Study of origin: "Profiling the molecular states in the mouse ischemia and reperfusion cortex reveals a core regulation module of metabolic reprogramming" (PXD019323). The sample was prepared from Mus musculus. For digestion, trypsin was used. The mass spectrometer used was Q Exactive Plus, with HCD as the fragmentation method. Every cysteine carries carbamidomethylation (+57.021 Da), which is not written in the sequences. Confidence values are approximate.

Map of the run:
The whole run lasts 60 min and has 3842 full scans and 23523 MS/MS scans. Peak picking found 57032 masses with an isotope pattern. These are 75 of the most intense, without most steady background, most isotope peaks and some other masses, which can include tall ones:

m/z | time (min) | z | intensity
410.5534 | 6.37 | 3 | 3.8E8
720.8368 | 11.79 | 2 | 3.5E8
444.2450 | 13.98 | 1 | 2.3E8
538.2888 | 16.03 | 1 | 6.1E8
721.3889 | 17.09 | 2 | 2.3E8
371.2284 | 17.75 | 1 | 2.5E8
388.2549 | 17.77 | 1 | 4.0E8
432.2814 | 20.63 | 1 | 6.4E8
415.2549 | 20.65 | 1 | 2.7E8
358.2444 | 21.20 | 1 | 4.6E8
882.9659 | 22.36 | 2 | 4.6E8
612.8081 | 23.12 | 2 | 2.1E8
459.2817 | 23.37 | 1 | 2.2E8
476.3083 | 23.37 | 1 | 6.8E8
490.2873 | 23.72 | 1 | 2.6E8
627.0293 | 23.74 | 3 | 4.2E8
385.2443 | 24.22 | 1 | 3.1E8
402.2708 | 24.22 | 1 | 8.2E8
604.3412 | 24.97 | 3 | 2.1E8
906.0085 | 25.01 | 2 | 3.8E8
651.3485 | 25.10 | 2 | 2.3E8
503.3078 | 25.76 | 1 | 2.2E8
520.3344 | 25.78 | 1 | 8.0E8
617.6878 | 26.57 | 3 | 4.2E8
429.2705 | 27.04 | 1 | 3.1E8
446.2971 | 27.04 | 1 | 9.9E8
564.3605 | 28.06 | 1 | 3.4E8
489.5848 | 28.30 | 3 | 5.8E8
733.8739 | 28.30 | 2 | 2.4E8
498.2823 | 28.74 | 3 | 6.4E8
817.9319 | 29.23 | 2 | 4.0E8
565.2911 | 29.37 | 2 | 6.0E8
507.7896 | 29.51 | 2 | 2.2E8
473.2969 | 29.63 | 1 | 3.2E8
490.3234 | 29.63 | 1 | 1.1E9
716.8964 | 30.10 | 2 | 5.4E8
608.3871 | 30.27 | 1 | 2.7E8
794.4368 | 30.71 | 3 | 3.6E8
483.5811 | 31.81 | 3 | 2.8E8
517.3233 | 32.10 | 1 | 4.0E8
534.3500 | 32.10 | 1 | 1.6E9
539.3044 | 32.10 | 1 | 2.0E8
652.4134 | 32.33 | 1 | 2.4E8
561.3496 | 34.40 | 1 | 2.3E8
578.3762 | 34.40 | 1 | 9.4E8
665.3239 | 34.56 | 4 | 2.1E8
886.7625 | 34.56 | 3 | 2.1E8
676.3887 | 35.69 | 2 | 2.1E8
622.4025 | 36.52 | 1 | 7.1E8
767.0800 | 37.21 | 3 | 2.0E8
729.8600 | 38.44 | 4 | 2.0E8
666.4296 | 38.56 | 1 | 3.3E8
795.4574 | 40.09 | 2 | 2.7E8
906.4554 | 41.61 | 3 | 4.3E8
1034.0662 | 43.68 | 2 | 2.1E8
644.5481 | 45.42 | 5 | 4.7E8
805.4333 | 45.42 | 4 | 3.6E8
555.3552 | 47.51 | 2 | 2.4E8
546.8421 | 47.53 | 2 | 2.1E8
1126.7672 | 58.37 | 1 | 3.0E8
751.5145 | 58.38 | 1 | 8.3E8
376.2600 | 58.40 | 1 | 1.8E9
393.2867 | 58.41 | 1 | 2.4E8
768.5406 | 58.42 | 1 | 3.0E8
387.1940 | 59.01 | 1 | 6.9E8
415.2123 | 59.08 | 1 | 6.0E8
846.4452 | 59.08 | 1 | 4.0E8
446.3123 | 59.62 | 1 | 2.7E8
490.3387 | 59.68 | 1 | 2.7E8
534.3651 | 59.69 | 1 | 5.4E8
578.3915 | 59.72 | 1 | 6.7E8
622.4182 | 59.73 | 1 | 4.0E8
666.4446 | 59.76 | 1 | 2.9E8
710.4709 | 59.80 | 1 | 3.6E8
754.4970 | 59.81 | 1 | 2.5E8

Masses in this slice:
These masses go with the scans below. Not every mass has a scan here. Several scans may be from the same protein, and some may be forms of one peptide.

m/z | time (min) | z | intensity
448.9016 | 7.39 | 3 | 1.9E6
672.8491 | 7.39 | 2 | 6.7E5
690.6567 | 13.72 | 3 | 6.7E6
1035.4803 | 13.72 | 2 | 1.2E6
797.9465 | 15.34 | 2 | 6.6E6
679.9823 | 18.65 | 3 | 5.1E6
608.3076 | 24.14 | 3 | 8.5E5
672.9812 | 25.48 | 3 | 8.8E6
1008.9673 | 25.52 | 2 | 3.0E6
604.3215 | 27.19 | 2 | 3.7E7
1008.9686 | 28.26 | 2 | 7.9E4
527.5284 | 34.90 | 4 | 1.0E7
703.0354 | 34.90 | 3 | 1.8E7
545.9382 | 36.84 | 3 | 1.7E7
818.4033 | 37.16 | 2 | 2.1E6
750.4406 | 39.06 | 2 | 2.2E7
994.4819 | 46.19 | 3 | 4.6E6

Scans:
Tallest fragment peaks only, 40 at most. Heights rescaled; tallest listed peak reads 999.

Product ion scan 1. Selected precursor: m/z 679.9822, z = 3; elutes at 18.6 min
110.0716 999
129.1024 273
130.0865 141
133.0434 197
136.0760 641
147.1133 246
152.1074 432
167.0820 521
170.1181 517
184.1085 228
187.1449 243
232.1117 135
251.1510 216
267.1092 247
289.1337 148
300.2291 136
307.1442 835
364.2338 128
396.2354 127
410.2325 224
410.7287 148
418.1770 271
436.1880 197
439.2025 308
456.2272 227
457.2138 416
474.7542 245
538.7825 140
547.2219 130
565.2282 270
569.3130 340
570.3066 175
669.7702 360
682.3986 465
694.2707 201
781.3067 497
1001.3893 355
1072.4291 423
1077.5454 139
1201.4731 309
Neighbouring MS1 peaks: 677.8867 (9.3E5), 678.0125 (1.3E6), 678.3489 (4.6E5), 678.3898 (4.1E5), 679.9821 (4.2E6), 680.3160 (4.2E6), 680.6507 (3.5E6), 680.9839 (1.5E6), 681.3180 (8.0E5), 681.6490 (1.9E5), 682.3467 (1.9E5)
Interpreted peaks: imm H (110.0716) | y2 (307.1442) | imm Y (136.0760) | y6 (781.3067) | b5-18 (682.3986) | y9 (1072.4291) | b3-17 (457.2138) | y11(2+) (669.7702) | y8 (1001.3893) | b4-18 (569.3130) | y10 (1201.4731) | y1-18 (129.1024) | y3-18 (418.1770) | y4 (565.2282) | internal HE (267.1092) | y1 (147.1133) | b7-18(2+) (474.7542) | b3-18 (456.2272) | b6-18(2+) (410.2325) | internal IH (251.1510) | y5 (694.2707) | imm C(cam) (133.0434) | y3 (436.1880) | b6-17(2+) (410.7287) | y2-18 (289.1337) | y1-17 (130.0865) | b9-18(2+) (538.7825) | b9-17 (1077.5454) | a2 (232.1117) | y4-18 (547.2219) | internal IIH (364.2338)
Proposed sequence: QMK(hib)IIHEAGYSEEECK (strong)

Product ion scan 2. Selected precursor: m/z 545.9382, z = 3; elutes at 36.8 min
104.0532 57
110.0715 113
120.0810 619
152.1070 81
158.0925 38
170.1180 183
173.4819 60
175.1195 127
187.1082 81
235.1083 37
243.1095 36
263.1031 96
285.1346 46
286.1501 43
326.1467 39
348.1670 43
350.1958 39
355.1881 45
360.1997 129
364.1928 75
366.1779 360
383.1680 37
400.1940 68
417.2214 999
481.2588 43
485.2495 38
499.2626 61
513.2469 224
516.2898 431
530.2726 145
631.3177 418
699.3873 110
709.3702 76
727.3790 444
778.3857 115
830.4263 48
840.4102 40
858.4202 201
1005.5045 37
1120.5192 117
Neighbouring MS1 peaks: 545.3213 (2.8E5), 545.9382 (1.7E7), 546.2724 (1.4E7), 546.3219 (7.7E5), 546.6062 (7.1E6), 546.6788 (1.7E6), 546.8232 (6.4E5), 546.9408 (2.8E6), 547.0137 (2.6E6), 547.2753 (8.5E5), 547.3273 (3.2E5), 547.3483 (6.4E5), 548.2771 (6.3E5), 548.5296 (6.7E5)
Interpreted peaks: y4 (417.2214) | imm F (120.0810) | b5 (727.3790) | y5 (516.2898) | y6 (631.3177) | b3 (366.1779) | b4 (513.2469) | b6 (858.4202) | y3 (360.1997) | y1 (175.1195) | b8 (1120.5192) | y7 (778.3857) | imm H (110.0715) | a5 (699.3873) | internal FD (263.1031) | b5-18 (709.3702) | b5(2+) (364.1928) | y4-17 (400.1940) | y5-17 (499.2626) | imm M (104.0532) | a6 (830.4263) | internal HF (285.1346) | b5-18(2+) (355.1881) | y2-17 (286.1501) | b3-18 (348.1670) | b6-18 (840.4102) | a4 (485.2495) | y1-17 (158.0925) | internal FD-28 (235.1083) | internal GGQ (243.1095)
Proposed sequence: DLHFK(hib)MFDVGGQR (strong)

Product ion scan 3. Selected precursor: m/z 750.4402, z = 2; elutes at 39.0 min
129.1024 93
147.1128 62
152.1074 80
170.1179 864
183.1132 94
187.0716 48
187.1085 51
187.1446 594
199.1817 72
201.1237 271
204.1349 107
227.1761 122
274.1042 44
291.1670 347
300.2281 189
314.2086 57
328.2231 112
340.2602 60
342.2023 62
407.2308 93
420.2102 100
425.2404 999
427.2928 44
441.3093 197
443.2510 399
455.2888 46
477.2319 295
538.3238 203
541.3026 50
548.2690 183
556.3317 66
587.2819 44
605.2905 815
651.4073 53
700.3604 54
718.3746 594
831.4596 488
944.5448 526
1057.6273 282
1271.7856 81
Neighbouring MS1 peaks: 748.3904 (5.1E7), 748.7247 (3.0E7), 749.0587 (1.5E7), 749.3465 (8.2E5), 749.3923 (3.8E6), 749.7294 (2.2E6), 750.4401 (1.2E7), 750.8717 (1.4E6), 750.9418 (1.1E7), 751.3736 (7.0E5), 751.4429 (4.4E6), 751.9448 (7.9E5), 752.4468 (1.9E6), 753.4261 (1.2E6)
Interpreted peaks: b3-18 (425.2404) | y7 (605.2905) | y8 (718.3746) | y10 (944.5448) | y9 (831.4596) | b3 (443.2510) | y3 (291.1670) | y5 (477.2319) | y11 (1057.6273) | a2 (201.1237) | b4-18 (538.3238) | internal K(hib)LL (441.3093) | internal K(hib)L-28 (300.2281) | y6 (548.2690) | internal LL (227.1761) | internal K(hib)L (328.2231) | y2 (204.1349) | y4 (420.2102) | y1-18 (129.1024) | y9-18(2+) (407.2308) | internal LL-28 (199.1817) | b4 (556.3317) | y1 (147.1128) | internal LLL (340.2602) | internal VK(hib) (314.2086) | y8-18 (700.3604) | b5-18 (651.4073) | y2-17 (187.1085) | internal GE (187.0716) | internal VK(hib)L (427.2928) | internal GES (274.1042) | y7-18 (587.2819)
Proposed sequence: EVK(hib)LLLLGAGESGK (strong)

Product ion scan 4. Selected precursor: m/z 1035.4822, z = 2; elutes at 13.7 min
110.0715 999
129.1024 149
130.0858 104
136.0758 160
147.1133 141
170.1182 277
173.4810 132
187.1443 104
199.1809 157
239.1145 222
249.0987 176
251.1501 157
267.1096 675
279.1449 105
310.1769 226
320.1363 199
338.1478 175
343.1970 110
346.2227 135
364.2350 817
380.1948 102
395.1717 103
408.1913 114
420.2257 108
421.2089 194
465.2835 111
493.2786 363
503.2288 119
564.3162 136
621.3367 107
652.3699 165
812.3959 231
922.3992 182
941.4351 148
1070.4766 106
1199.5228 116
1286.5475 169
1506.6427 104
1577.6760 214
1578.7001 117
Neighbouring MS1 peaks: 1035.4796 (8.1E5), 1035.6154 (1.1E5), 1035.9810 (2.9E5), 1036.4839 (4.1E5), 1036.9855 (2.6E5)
Interpreted peaks: imm H (110.0715) | b3 (364.2350) | internal HE (267.1096) | b4 (493.2786) | y5 (812.3959) | y2 (310.1769) | internal HE-28 (239.1145) | y12 (1577.6760) | internal HEA-18 (320.1363) | y3-17 (421.2089) | y14(2+) (922.3992) | internal HE-18 (249.0987) | internal HEA (338.1478) | y9 (1286.5475) | y4 (652.3699) | imm Y (136.0758) | internal IH (251.1501) | a2 (199.1809) | y1-18 (129.1024) | y6 (941.4351) | y1 (147.1133) | b5 (564.3162) | b3-18 (346.2227) | internal CK(hib)Q (503.2288) | y8 (1199.5228) | a4 (465.2835) | internal K(hib)Q (343.1970) | y3-18 (420.2257) | b6 (621.3367) | y7 (1070.4766) | y11 (1506.6427) | y1-17 (130.0858) | internal IHE (380.1948)
Proposed sequence: IIHEAGYSEEECK(hib)QYK (strong)

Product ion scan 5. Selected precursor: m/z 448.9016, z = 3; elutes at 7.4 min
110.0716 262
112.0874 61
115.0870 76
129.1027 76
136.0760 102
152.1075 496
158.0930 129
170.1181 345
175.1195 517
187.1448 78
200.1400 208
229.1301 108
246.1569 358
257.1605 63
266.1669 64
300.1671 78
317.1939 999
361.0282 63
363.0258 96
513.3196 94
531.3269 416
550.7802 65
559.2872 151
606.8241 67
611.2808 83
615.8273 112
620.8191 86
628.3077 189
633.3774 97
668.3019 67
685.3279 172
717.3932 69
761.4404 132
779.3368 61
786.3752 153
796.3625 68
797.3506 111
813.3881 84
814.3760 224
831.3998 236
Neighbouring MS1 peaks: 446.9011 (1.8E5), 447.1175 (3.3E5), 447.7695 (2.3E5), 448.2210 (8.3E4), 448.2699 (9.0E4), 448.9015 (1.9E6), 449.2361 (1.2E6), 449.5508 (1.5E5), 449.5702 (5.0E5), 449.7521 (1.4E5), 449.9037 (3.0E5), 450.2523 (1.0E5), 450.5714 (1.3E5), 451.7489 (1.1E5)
Interpreted peaks: y3 (317.1939) | y1 (175.1195) | y4 (531.3269) | y2 (246.1569) | b7 (814.3760) | a2 (200.1400) | b5 (628.3077) | b6 (685.3279) | a7 (786.3752) | y9(2+) (559.2872) | y1-17 (158.0930) | y10(2+) (615.8273) | b7-17 (797.3506) | y2-17 (229.1301) | y4-18 (513.3196) | b5-17 (611.2808) | y3-17 (300.1671) | y6 (717.3932) | b7-18 (796.3625) | b6-17 (668.3019) | y10-18(2+) (606.8241) | y4(2+) (266.1669) | imm R-17 (112.0874)
Proposed sequence: NLREDGEK(hib)AAR (strong)

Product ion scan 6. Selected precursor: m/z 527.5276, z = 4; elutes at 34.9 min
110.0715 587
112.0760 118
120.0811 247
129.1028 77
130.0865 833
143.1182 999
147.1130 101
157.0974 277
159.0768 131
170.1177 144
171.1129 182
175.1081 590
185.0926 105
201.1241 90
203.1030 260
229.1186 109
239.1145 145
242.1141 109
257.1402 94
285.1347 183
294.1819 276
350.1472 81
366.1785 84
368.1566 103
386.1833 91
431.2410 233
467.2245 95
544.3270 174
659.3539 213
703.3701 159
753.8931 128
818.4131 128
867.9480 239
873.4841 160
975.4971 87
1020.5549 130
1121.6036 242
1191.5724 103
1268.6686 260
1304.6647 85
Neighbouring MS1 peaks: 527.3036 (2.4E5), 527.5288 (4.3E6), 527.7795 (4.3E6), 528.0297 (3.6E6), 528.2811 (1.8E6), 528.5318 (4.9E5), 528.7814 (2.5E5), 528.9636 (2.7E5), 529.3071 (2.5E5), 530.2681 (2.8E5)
Interpreted peaks: internal GI-28 (143.1182) | y1-17 (130.0865) | a2 (175.1081) | imm H (110.0715) | y2 (294.1819) | b2 (203.1030) | y9 (1268.6686) | imm F (120.0811) | y8 (1121.6036) | y13(2+) (867.9480) | y3 (431.2410) | y5 (659.3539) | internal HF (285.1347) | internal GI (171.1129) | y4 (544.3270) | y6 (873.4841) | y10(2+) (703.3701) | internal TH (239.1145) | internal TG (159.0768) | y7 (1020.5549) | y11(2+) (753.8931) | y12(2+) (818.4131) | b3-18 (242.1141) | internal VE (229.1186) | b2-18 (185.0926) | internal ETH (368.1566) | y1 (147.1130) | internal VETH (467.2245) | internal HF-28 (257.1402) | internal THF (386.1833) | internal VE-28 (201.1241) | internal DLH (366.1785) | internal ETH-18 (350.1472) | y1-18 (129.1028)
Proposed sequence: TTGIVETHFTFK(hib)DLHFK (strong)

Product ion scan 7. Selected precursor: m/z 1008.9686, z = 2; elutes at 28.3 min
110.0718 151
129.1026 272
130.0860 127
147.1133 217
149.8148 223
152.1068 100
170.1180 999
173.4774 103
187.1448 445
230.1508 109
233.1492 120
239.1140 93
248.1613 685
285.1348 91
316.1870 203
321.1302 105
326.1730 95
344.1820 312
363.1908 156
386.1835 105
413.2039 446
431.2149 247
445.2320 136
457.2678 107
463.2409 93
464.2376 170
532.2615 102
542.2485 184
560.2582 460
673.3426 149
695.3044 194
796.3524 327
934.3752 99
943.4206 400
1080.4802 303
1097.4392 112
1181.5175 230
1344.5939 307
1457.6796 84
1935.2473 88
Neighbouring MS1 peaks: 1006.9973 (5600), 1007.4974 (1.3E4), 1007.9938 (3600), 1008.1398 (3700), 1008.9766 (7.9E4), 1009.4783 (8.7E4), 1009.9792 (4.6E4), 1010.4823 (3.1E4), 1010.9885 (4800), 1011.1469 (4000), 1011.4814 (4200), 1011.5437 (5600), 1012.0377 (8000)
Interpreted peaks: y2 (248.1613) | b4 (560.2582) | b3-18 (413.2039) | y8 (943.4206) | y7 (796.3524) | internal K(hib)E (344.1820) | y11 (1344.5939) | y9 (1080.4802) | y1-18 (129.1026) | b3 (431.2149) | y1 (147.1133) | internal TK(hib) (316.1870) | y6 (695.3044) | b4-18 (542.2485) | y4 (464.2376) | y3 (363.1908) | imm H (110.0718) | b5 (673.3426) | internal TK(hib)E (445.2320) | y1-17 (130.0860) | y2-18 (230.1508) | internal K(hib)EI (457.2678) | internal THF (386.1835) | a4 (532.2615) | internal K(hib)E-18 (326.1730) | internal TH (239.1140) | internal HF (285.1348) | y12 (1457.6796)
Proposed sequence: DTK(hib)EIYTHFTCATDTK (strong)

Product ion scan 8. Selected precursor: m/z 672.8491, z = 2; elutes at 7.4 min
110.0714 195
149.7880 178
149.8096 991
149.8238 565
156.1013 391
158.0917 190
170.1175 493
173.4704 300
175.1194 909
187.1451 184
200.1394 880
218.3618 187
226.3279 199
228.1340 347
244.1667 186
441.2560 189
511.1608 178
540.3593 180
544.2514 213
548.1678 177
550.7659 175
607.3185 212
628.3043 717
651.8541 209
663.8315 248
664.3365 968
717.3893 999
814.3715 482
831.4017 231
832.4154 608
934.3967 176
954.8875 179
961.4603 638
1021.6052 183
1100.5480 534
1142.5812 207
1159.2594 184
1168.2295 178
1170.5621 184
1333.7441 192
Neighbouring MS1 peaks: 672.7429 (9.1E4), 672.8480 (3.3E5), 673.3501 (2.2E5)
Same neutral mass as scan 5, at another charge and at about the same time. Recurring here: scan 5's b5, b7, y1 and y6.
Interpreted peaks: y6 (717.3893) | p-17(2+) (664.3365) | y1 (175.1194) | a2 (200.1394) | b5 (628.3043) | y8 (961.4603) | y7 (832.4154) | b7 (814.3715) | b2 (228.1340) | y10-17(2+) (607.3185) | y1-17 (158.0917) | y9-17(2+) (550.7659)
Proposed sequence: NLREDGEK(hib)AAR (strong)

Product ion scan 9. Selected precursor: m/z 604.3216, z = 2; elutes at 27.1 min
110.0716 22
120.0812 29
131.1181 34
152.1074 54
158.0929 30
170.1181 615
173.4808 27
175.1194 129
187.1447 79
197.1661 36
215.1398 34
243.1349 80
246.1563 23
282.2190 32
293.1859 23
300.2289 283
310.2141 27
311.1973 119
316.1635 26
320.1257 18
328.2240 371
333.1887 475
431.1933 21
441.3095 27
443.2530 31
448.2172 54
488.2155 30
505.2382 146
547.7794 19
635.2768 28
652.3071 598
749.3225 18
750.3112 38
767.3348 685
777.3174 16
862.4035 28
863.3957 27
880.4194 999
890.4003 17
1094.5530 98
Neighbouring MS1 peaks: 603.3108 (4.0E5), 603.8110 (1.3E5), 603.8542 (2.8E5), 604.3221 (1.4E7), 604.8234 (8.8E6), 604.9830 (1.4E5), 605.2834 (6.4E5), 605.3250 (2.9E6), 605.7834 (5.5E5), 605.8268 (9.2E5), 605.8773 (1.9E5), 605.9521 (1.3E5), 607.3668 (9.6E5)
Interpreted peaks: y8 (880.4194) | y7 (767.3348) | y6 (652.3071) | y3 (333.1887) | b2 (328.2240) | a2 (300.2289) | y5 (505.2382) | y1 (175.1194) | b2-17 (311.1973) | y9 (1094.5530) | y4 (448.2172) | y7-17 (750.3112) | internal K(hib)ID (443.2530) | y5-17 (488.2155) | y1-17 (158.0929) | imm F (120.0812) | y8-18 (862.4035) | y6-17 (635.2768) | b3 (441.3095) | y8-17 (863.3957) | b2-18 (310.2141) | y3-17 (316.1635) | y2 (246.1563) | y4-17 (431.1933) | y9(2+) (547.7794) | y7-18 (749.3225) | internal DFG (320.1257)
Proposed sequence: LK(hib)IDFGDSAR (strong)

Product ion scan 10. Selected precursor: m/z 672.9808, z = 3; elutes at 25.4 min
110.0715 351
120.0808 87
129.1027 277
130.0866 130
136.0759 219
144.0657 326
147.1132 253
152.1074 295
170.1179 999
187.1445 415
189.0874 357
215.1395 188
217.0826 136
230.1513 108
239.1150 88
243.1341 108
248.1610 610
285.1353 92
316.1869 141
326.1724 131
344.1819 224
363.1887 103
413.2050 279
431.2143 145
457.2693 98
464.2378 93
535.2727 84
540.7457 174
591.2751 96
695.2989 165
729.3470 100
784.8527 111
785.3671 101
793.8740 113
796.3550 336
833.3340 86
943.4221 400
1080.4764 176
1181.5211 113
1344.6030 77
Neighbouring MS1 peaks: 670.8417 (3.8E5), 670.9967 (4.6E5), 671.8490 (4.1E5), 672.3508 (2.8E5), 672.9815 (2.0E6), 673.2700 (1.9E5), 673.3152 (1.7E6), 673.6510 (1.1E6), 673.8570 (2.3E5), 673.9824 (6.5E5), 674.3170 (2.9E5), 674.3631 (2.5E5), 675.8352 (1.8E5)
The same neutral mass as scan 7, in a different charge state, but 3 min earlier. The peaks in common include that scan's y2, y3, y4, y6, y7, y8, y9 and y11.
Interpreted peaks: y2 (248.1610) | y8 (943.4221) | a2 (189.0874) | imm H (110.0715) | y7 (796.3550) | b3-18 (413.2050) | y1-18 (129.1027) | y1 (147.1132) | internal K(hib)E (344.1819) | imm Y (136.0759) | internal EI-28 (215.1395) | y9 (1080.4764) | y9(2+) (540.7457) | y6 (695.2989) | b3 (431.2143) | internal TK(hib) (316.1869) | b2 (217.0826) | internal K(hib)E-18 (326.1724) | y1-17 (130.0866) | y13(2+) (793.8740) | y10 (1181.5211) | y13-18(2+) (784.8527) | y2-18 (230.1513) | internal EI (243.1341) | y3 (363.1887) | y12(2+) (729.3470) | internal K(hib)EI (457.2693) | y10(2+) (591.2751) | y4 (464.2378) | internal HF (285.1353) | internal TH (239.1150) | imm F (120.0808) | y5 (535.2727) | y11 (1344.6030)
Proposed sequence: DTK(hib)EIYTHFTCATDTK (strong)

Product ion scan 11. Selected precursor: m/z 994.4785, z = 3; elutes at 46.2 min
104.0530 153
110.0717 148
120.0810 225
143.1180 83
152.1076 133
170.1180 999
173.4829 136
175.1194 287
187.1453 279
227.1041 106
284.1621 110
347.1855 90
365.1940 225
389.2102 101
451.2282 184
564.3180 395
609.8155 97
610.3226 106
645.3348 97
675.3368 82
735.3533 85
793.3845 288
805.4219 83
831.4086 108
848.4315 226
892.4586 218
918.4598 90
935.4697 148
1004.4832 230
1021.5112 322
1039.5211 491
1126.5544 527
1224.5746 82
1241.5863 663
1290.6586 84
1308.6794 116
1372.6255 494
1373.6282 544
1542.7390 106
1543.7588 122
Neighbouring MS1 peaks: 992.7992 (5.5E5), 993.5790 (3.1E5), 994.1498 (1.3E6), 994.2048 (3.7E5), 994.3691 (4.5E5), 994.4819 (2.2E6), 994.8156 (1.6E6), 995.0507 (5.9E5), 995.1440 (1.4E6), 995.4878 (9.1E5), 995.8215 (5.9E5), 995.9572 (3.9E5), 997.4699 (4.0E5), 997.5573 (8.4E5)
Interpreted peaks: y10 (1241.5863) | y11 13C (1373.6282) | y9 (1126.5544) | y11 (1372.6255) | y8 (1039.5211) | y4 (564.3180) | y8-18 (1021.5112) | y6 (793.3845) | y1 (175.1194) | b10-18 (1004.4832) | b8 (848.4315) | b3 (365.1940) | imm F (120.0810) | y7 (892.4586) | y3 (451.2282) | imm M (104.0530) | imm H (110.0717) | b9 (935.4697) | b8-17 (831.4086) | b11-18(2+) 13C (610.3226) | y13 (1542.7390) | b12-18(2+) (645.3348) | b11-18(2+) (609.8155) | b3-18 (347.1855) | b7 (735.3533) | y10-17 (1224.5746)
Proposed sequence: QVHPDTGISSK(hib)AMGIMN(deam)SFVNDIFER at M+1 (weak)

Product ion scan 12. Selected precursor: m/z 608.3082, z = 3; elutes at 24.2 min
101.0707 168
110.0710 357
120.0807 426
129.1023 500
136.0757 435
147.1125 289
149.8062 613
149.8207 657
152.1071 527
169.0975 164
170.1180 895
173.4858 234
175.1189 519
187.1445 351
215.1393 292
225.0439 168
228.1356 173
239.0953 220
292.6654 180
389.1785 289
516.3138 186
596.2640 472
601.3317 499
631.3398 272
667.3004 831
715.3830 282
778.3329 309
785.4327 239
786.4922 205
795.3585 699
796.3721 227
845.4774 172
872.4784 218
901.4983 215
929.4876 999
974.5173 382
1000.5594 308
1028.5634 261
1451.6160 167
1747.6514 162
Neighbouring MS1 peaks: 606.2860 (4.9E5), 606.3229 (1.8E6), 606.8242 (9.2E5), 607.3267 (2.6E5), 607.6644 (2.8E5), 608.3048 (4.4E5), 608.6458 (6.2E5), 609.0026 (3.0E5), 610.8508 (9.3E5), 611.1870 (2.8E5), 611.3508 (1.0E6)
Interpreted peaks: b7 (929.4876) | y5 (667.3004) | y6 (795.3585) | y1 (175.1189) | y4 (596.2640) | imm F (120.0807) | y6-17 (778.3329) | a8 (1000.5594) | b8 (1028.5634) | b5 (785.4327) | a7 (901.4983) | imm Q (101.0707)
Proposed sequence: RLWK(hib)DSGVQACFNR (strong)

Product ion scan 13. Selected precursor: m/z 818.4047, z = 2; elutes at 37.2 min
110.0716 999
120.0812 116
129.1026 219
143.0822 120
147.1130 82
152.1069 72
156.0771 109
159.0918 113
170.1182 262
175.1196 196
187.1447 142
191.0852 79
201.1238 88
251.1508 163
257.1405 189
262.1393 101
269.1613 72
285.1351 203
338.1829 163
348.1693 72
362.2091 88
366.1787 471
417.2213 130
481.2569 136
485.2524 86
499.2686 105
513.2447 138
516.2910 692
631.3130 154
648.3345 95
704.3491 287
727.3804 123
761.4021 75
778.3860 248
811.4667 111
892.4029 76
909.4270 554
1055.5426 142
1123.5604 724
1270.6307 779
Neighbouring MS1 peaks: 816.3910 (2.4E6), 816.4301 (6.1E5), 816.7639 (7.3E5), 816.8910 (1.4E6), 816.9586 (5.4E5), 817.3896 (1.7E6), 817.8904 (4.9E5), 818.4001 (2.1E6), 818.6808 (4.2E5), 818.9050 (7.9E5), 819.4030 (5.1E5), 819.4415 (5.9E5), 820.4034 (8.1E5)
The same neutral mass as scan 2, in a different charge state and at about the same time. Recurring here: that scan's b3, b4, b5, y1, y4, y5, y6 and y7.
Interpreted peaks: imm H (110.0716) | y10 (1270.6307) | y9 (1123.5604) | y5 (516.2910) | y8 (909.4270) | b3 (366.1787) | y11(2+) (704.3491) | y7 (778.3860) | internal HF (285.1351) | y1 (175.1196) | internal HF-28 (257.1405) | a3 (338.1829) | internal LH (251.1508) | y6 (631.3130) | b4 (513.2447) | y4 (417.2213) | b5 (727.3804) | imm F (120.0812) | y5-17 (499.2686) | a2 (201.1238) | internal FK(hib) (362.2091) | a4 (485.2524) | y8-17 (892.4029) | b3-18 (348.1693)
Proposed sequence: DLHFK(hib)MFDVGGQR (strong)

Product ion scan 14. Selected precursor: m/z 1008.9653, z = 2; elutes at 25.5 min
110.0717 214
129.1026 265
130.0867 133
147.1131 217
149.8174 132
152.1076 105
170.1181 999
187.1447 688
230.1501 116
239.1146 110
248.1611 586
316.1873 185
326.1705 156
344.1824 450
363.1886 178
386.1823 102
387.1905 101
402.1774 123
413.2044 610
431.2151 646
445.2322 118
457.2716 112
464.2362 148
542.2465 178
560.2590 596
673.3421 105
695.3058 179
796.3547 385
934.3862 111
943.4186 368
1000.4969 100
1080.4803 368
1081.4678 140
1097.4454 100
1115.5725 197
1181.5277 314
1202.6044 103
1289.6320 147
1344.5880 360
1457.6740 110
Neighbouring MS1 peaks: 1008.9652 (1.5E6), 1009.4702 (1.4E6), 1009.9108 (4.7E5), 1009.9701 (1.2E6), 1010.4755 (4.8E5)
Same neutral mass as scan 10, in a different charge state and at about the same time. Shared peaks include scan 10's y3, y4, y6, y7, y8, y9, y10 and y11.
Interpreted peaks: b3 (431.2151) | b3-18 (413.2044) | b4 (560.2590) | y2 (248.1611) | internal K(hib)E (344.1824) | y7 (796.3547) | y8 (943.4186) | y9 (1080.4803) | y11 (1344.5880) | y10 (1181.5277) | y1-18 (129.1026) | y1 (147.1131) | imm H (110.0717) | internal TK(hib) (316.1873) | y6 (695.3058) | b4-18 (542.2465) | y3 (363.1886) | internal K(hib)E-18 (326.1705) | y4 (464.2362) | y1-17 (130.0867) | internal YTH (402.1774) | internal TK(hib)E (445.2322) | y2-18 (230.1501) | y12 (1457.6740) | internal TH (239.1146) | b5 (673.3421) | internal THF (386.1823)
Proposed sequence: DTK(hib)EIYTHFTCATDTK (strong)

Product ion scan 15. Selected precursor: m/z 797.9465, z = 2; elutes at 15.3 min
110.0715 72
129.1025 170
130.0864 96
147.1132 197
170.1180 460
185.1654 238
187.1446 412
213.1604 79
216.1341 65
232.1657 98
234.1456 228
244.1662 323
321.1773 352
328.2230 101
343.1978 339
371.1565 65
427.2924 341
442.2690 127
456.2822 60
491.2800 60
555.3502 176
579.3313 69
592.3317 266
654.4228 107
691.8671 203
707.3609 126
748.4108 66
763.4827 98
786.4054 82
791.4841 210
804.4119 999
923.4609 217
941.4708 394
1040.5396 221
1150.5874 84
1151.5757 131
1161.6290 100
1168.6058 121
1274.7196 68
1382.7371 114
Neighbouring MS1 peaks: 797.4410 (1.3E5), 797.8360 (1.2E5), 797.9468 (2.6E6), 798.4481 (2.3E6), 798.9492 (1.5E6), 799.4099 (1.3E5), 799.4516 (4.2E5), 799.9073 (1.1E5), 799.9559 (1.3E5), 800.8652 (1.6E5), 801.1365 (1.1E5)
Interpreted peaks: y8 (804.4119) | y9 (941.4708) | y3 (321.1773) | b3 (427.2924) | internal K(hib)Q (343.1978) | y6 (592.3317) | a2 (185.1654) | y2 (234.1456) | y10 (1040.5396) | y9-18 (923.4609) | b6 (791.4841) | y12(2+) (691.8671) | y1 (147.1132) | b4 (555.3502) | y1-18 (129.1025) | y11-17 (1151.5757) | internal K(hib)QV (442.2690) | y7 (707.3609) | y11 (1168.6058) | y12 (1382.7371) | b5 (654.4228) | internal LK(hib) (328.2230) | b10 (1161.6290) | a6 (763.4827) | y1-17 (130.0864) | y11-18 (1150.5874) | y8-18 (786.4054) | b2 (213.1604) | imm H (110.0715) | b11 (1274.7196) | y13(2+) (748.4108) | internal PDTG (371.1565) | y2-18 (216.1341) | y5 (491.2800) | internal LK(hib)Q (456.2822)
Proposed sequence: VLK(hib)QVHPDTGISSK (strong)

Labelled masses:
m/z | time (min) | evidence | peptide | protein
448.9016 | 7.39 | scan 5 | NLREDGEK(hib)AAR | Gnai1 (or a close relative)
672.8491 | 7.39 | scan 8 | NLREDGEK(hib)AAR | Gnai1 (or a close relative)
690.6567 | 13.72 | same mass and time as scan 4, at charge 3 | IIHEAGYSEEECK(hib)QYK | Gnai1
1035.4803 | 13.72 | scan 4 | IIHEAGYSEEECK(hib)QYK | Gnai1
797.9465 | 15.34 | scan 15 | VLK(hib)QVHPDTGISSK | H2bc18 (or a close relative)
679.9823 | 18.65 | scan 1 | QMK(hib)IIHEAGYSEEECK | Gnai1
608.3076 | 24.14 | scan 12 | RLWK(hib)DSGVQACFNR | Gnai1
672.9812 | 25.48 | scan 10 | DTK(hib)EIYTHFTCATDTK | Gnai1 (or a close relative)
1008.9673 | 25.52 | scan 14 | DTK(hib)EIYTHFTCATDTK | Gnai1 (or a close relative)
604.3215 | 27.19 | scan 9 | LK(hib)IDFGDSAR | Gnai1
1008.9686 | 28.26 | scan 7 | DTK(hib)EIYTHFTCATDTK | Gnai1 (or a close relative)
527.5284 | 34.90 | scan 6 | TTGIVETHFTFK(hib)DLHFK | Gnai1 (or a close relative)
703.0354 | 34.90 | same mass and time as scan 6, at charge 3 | TTGIVETHFTFK(hib)DLHFK | Gnai1 (or a close relative)
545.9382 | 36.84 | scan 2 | DLHFK(hib)MFDVGGQR | Gnai1 (or a close relative)
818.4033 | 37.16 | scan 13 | DLHFK(hib)MFDVGGQR | Gnai1 (or a close relative)
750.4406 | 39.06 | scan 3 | EVK(hib)LLLLGAGESGK | Gnai1 (or a close relative)
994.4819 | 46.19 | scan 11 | QVHPDTGISSK(hib)AMGIMN(deam)SFVNDIFER at M+1 (only a guess) | H2bc18 (or a close relative), if the peptide is right

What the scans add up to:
- Scans 1, 2, 3, 4, 5, 6, 7, 8, 9, 10, 12, 13 and 14: 9 peptides of Guanine nucleotide-binding protein G(i) subunit alpha-1 (Gnai1, B2RSH2). These scans cover residues 22-46, 52-70, 91-100, 129-142, 181-205 and 315-330 of its 354 residues. 5 of the peptides could also come from a close relative.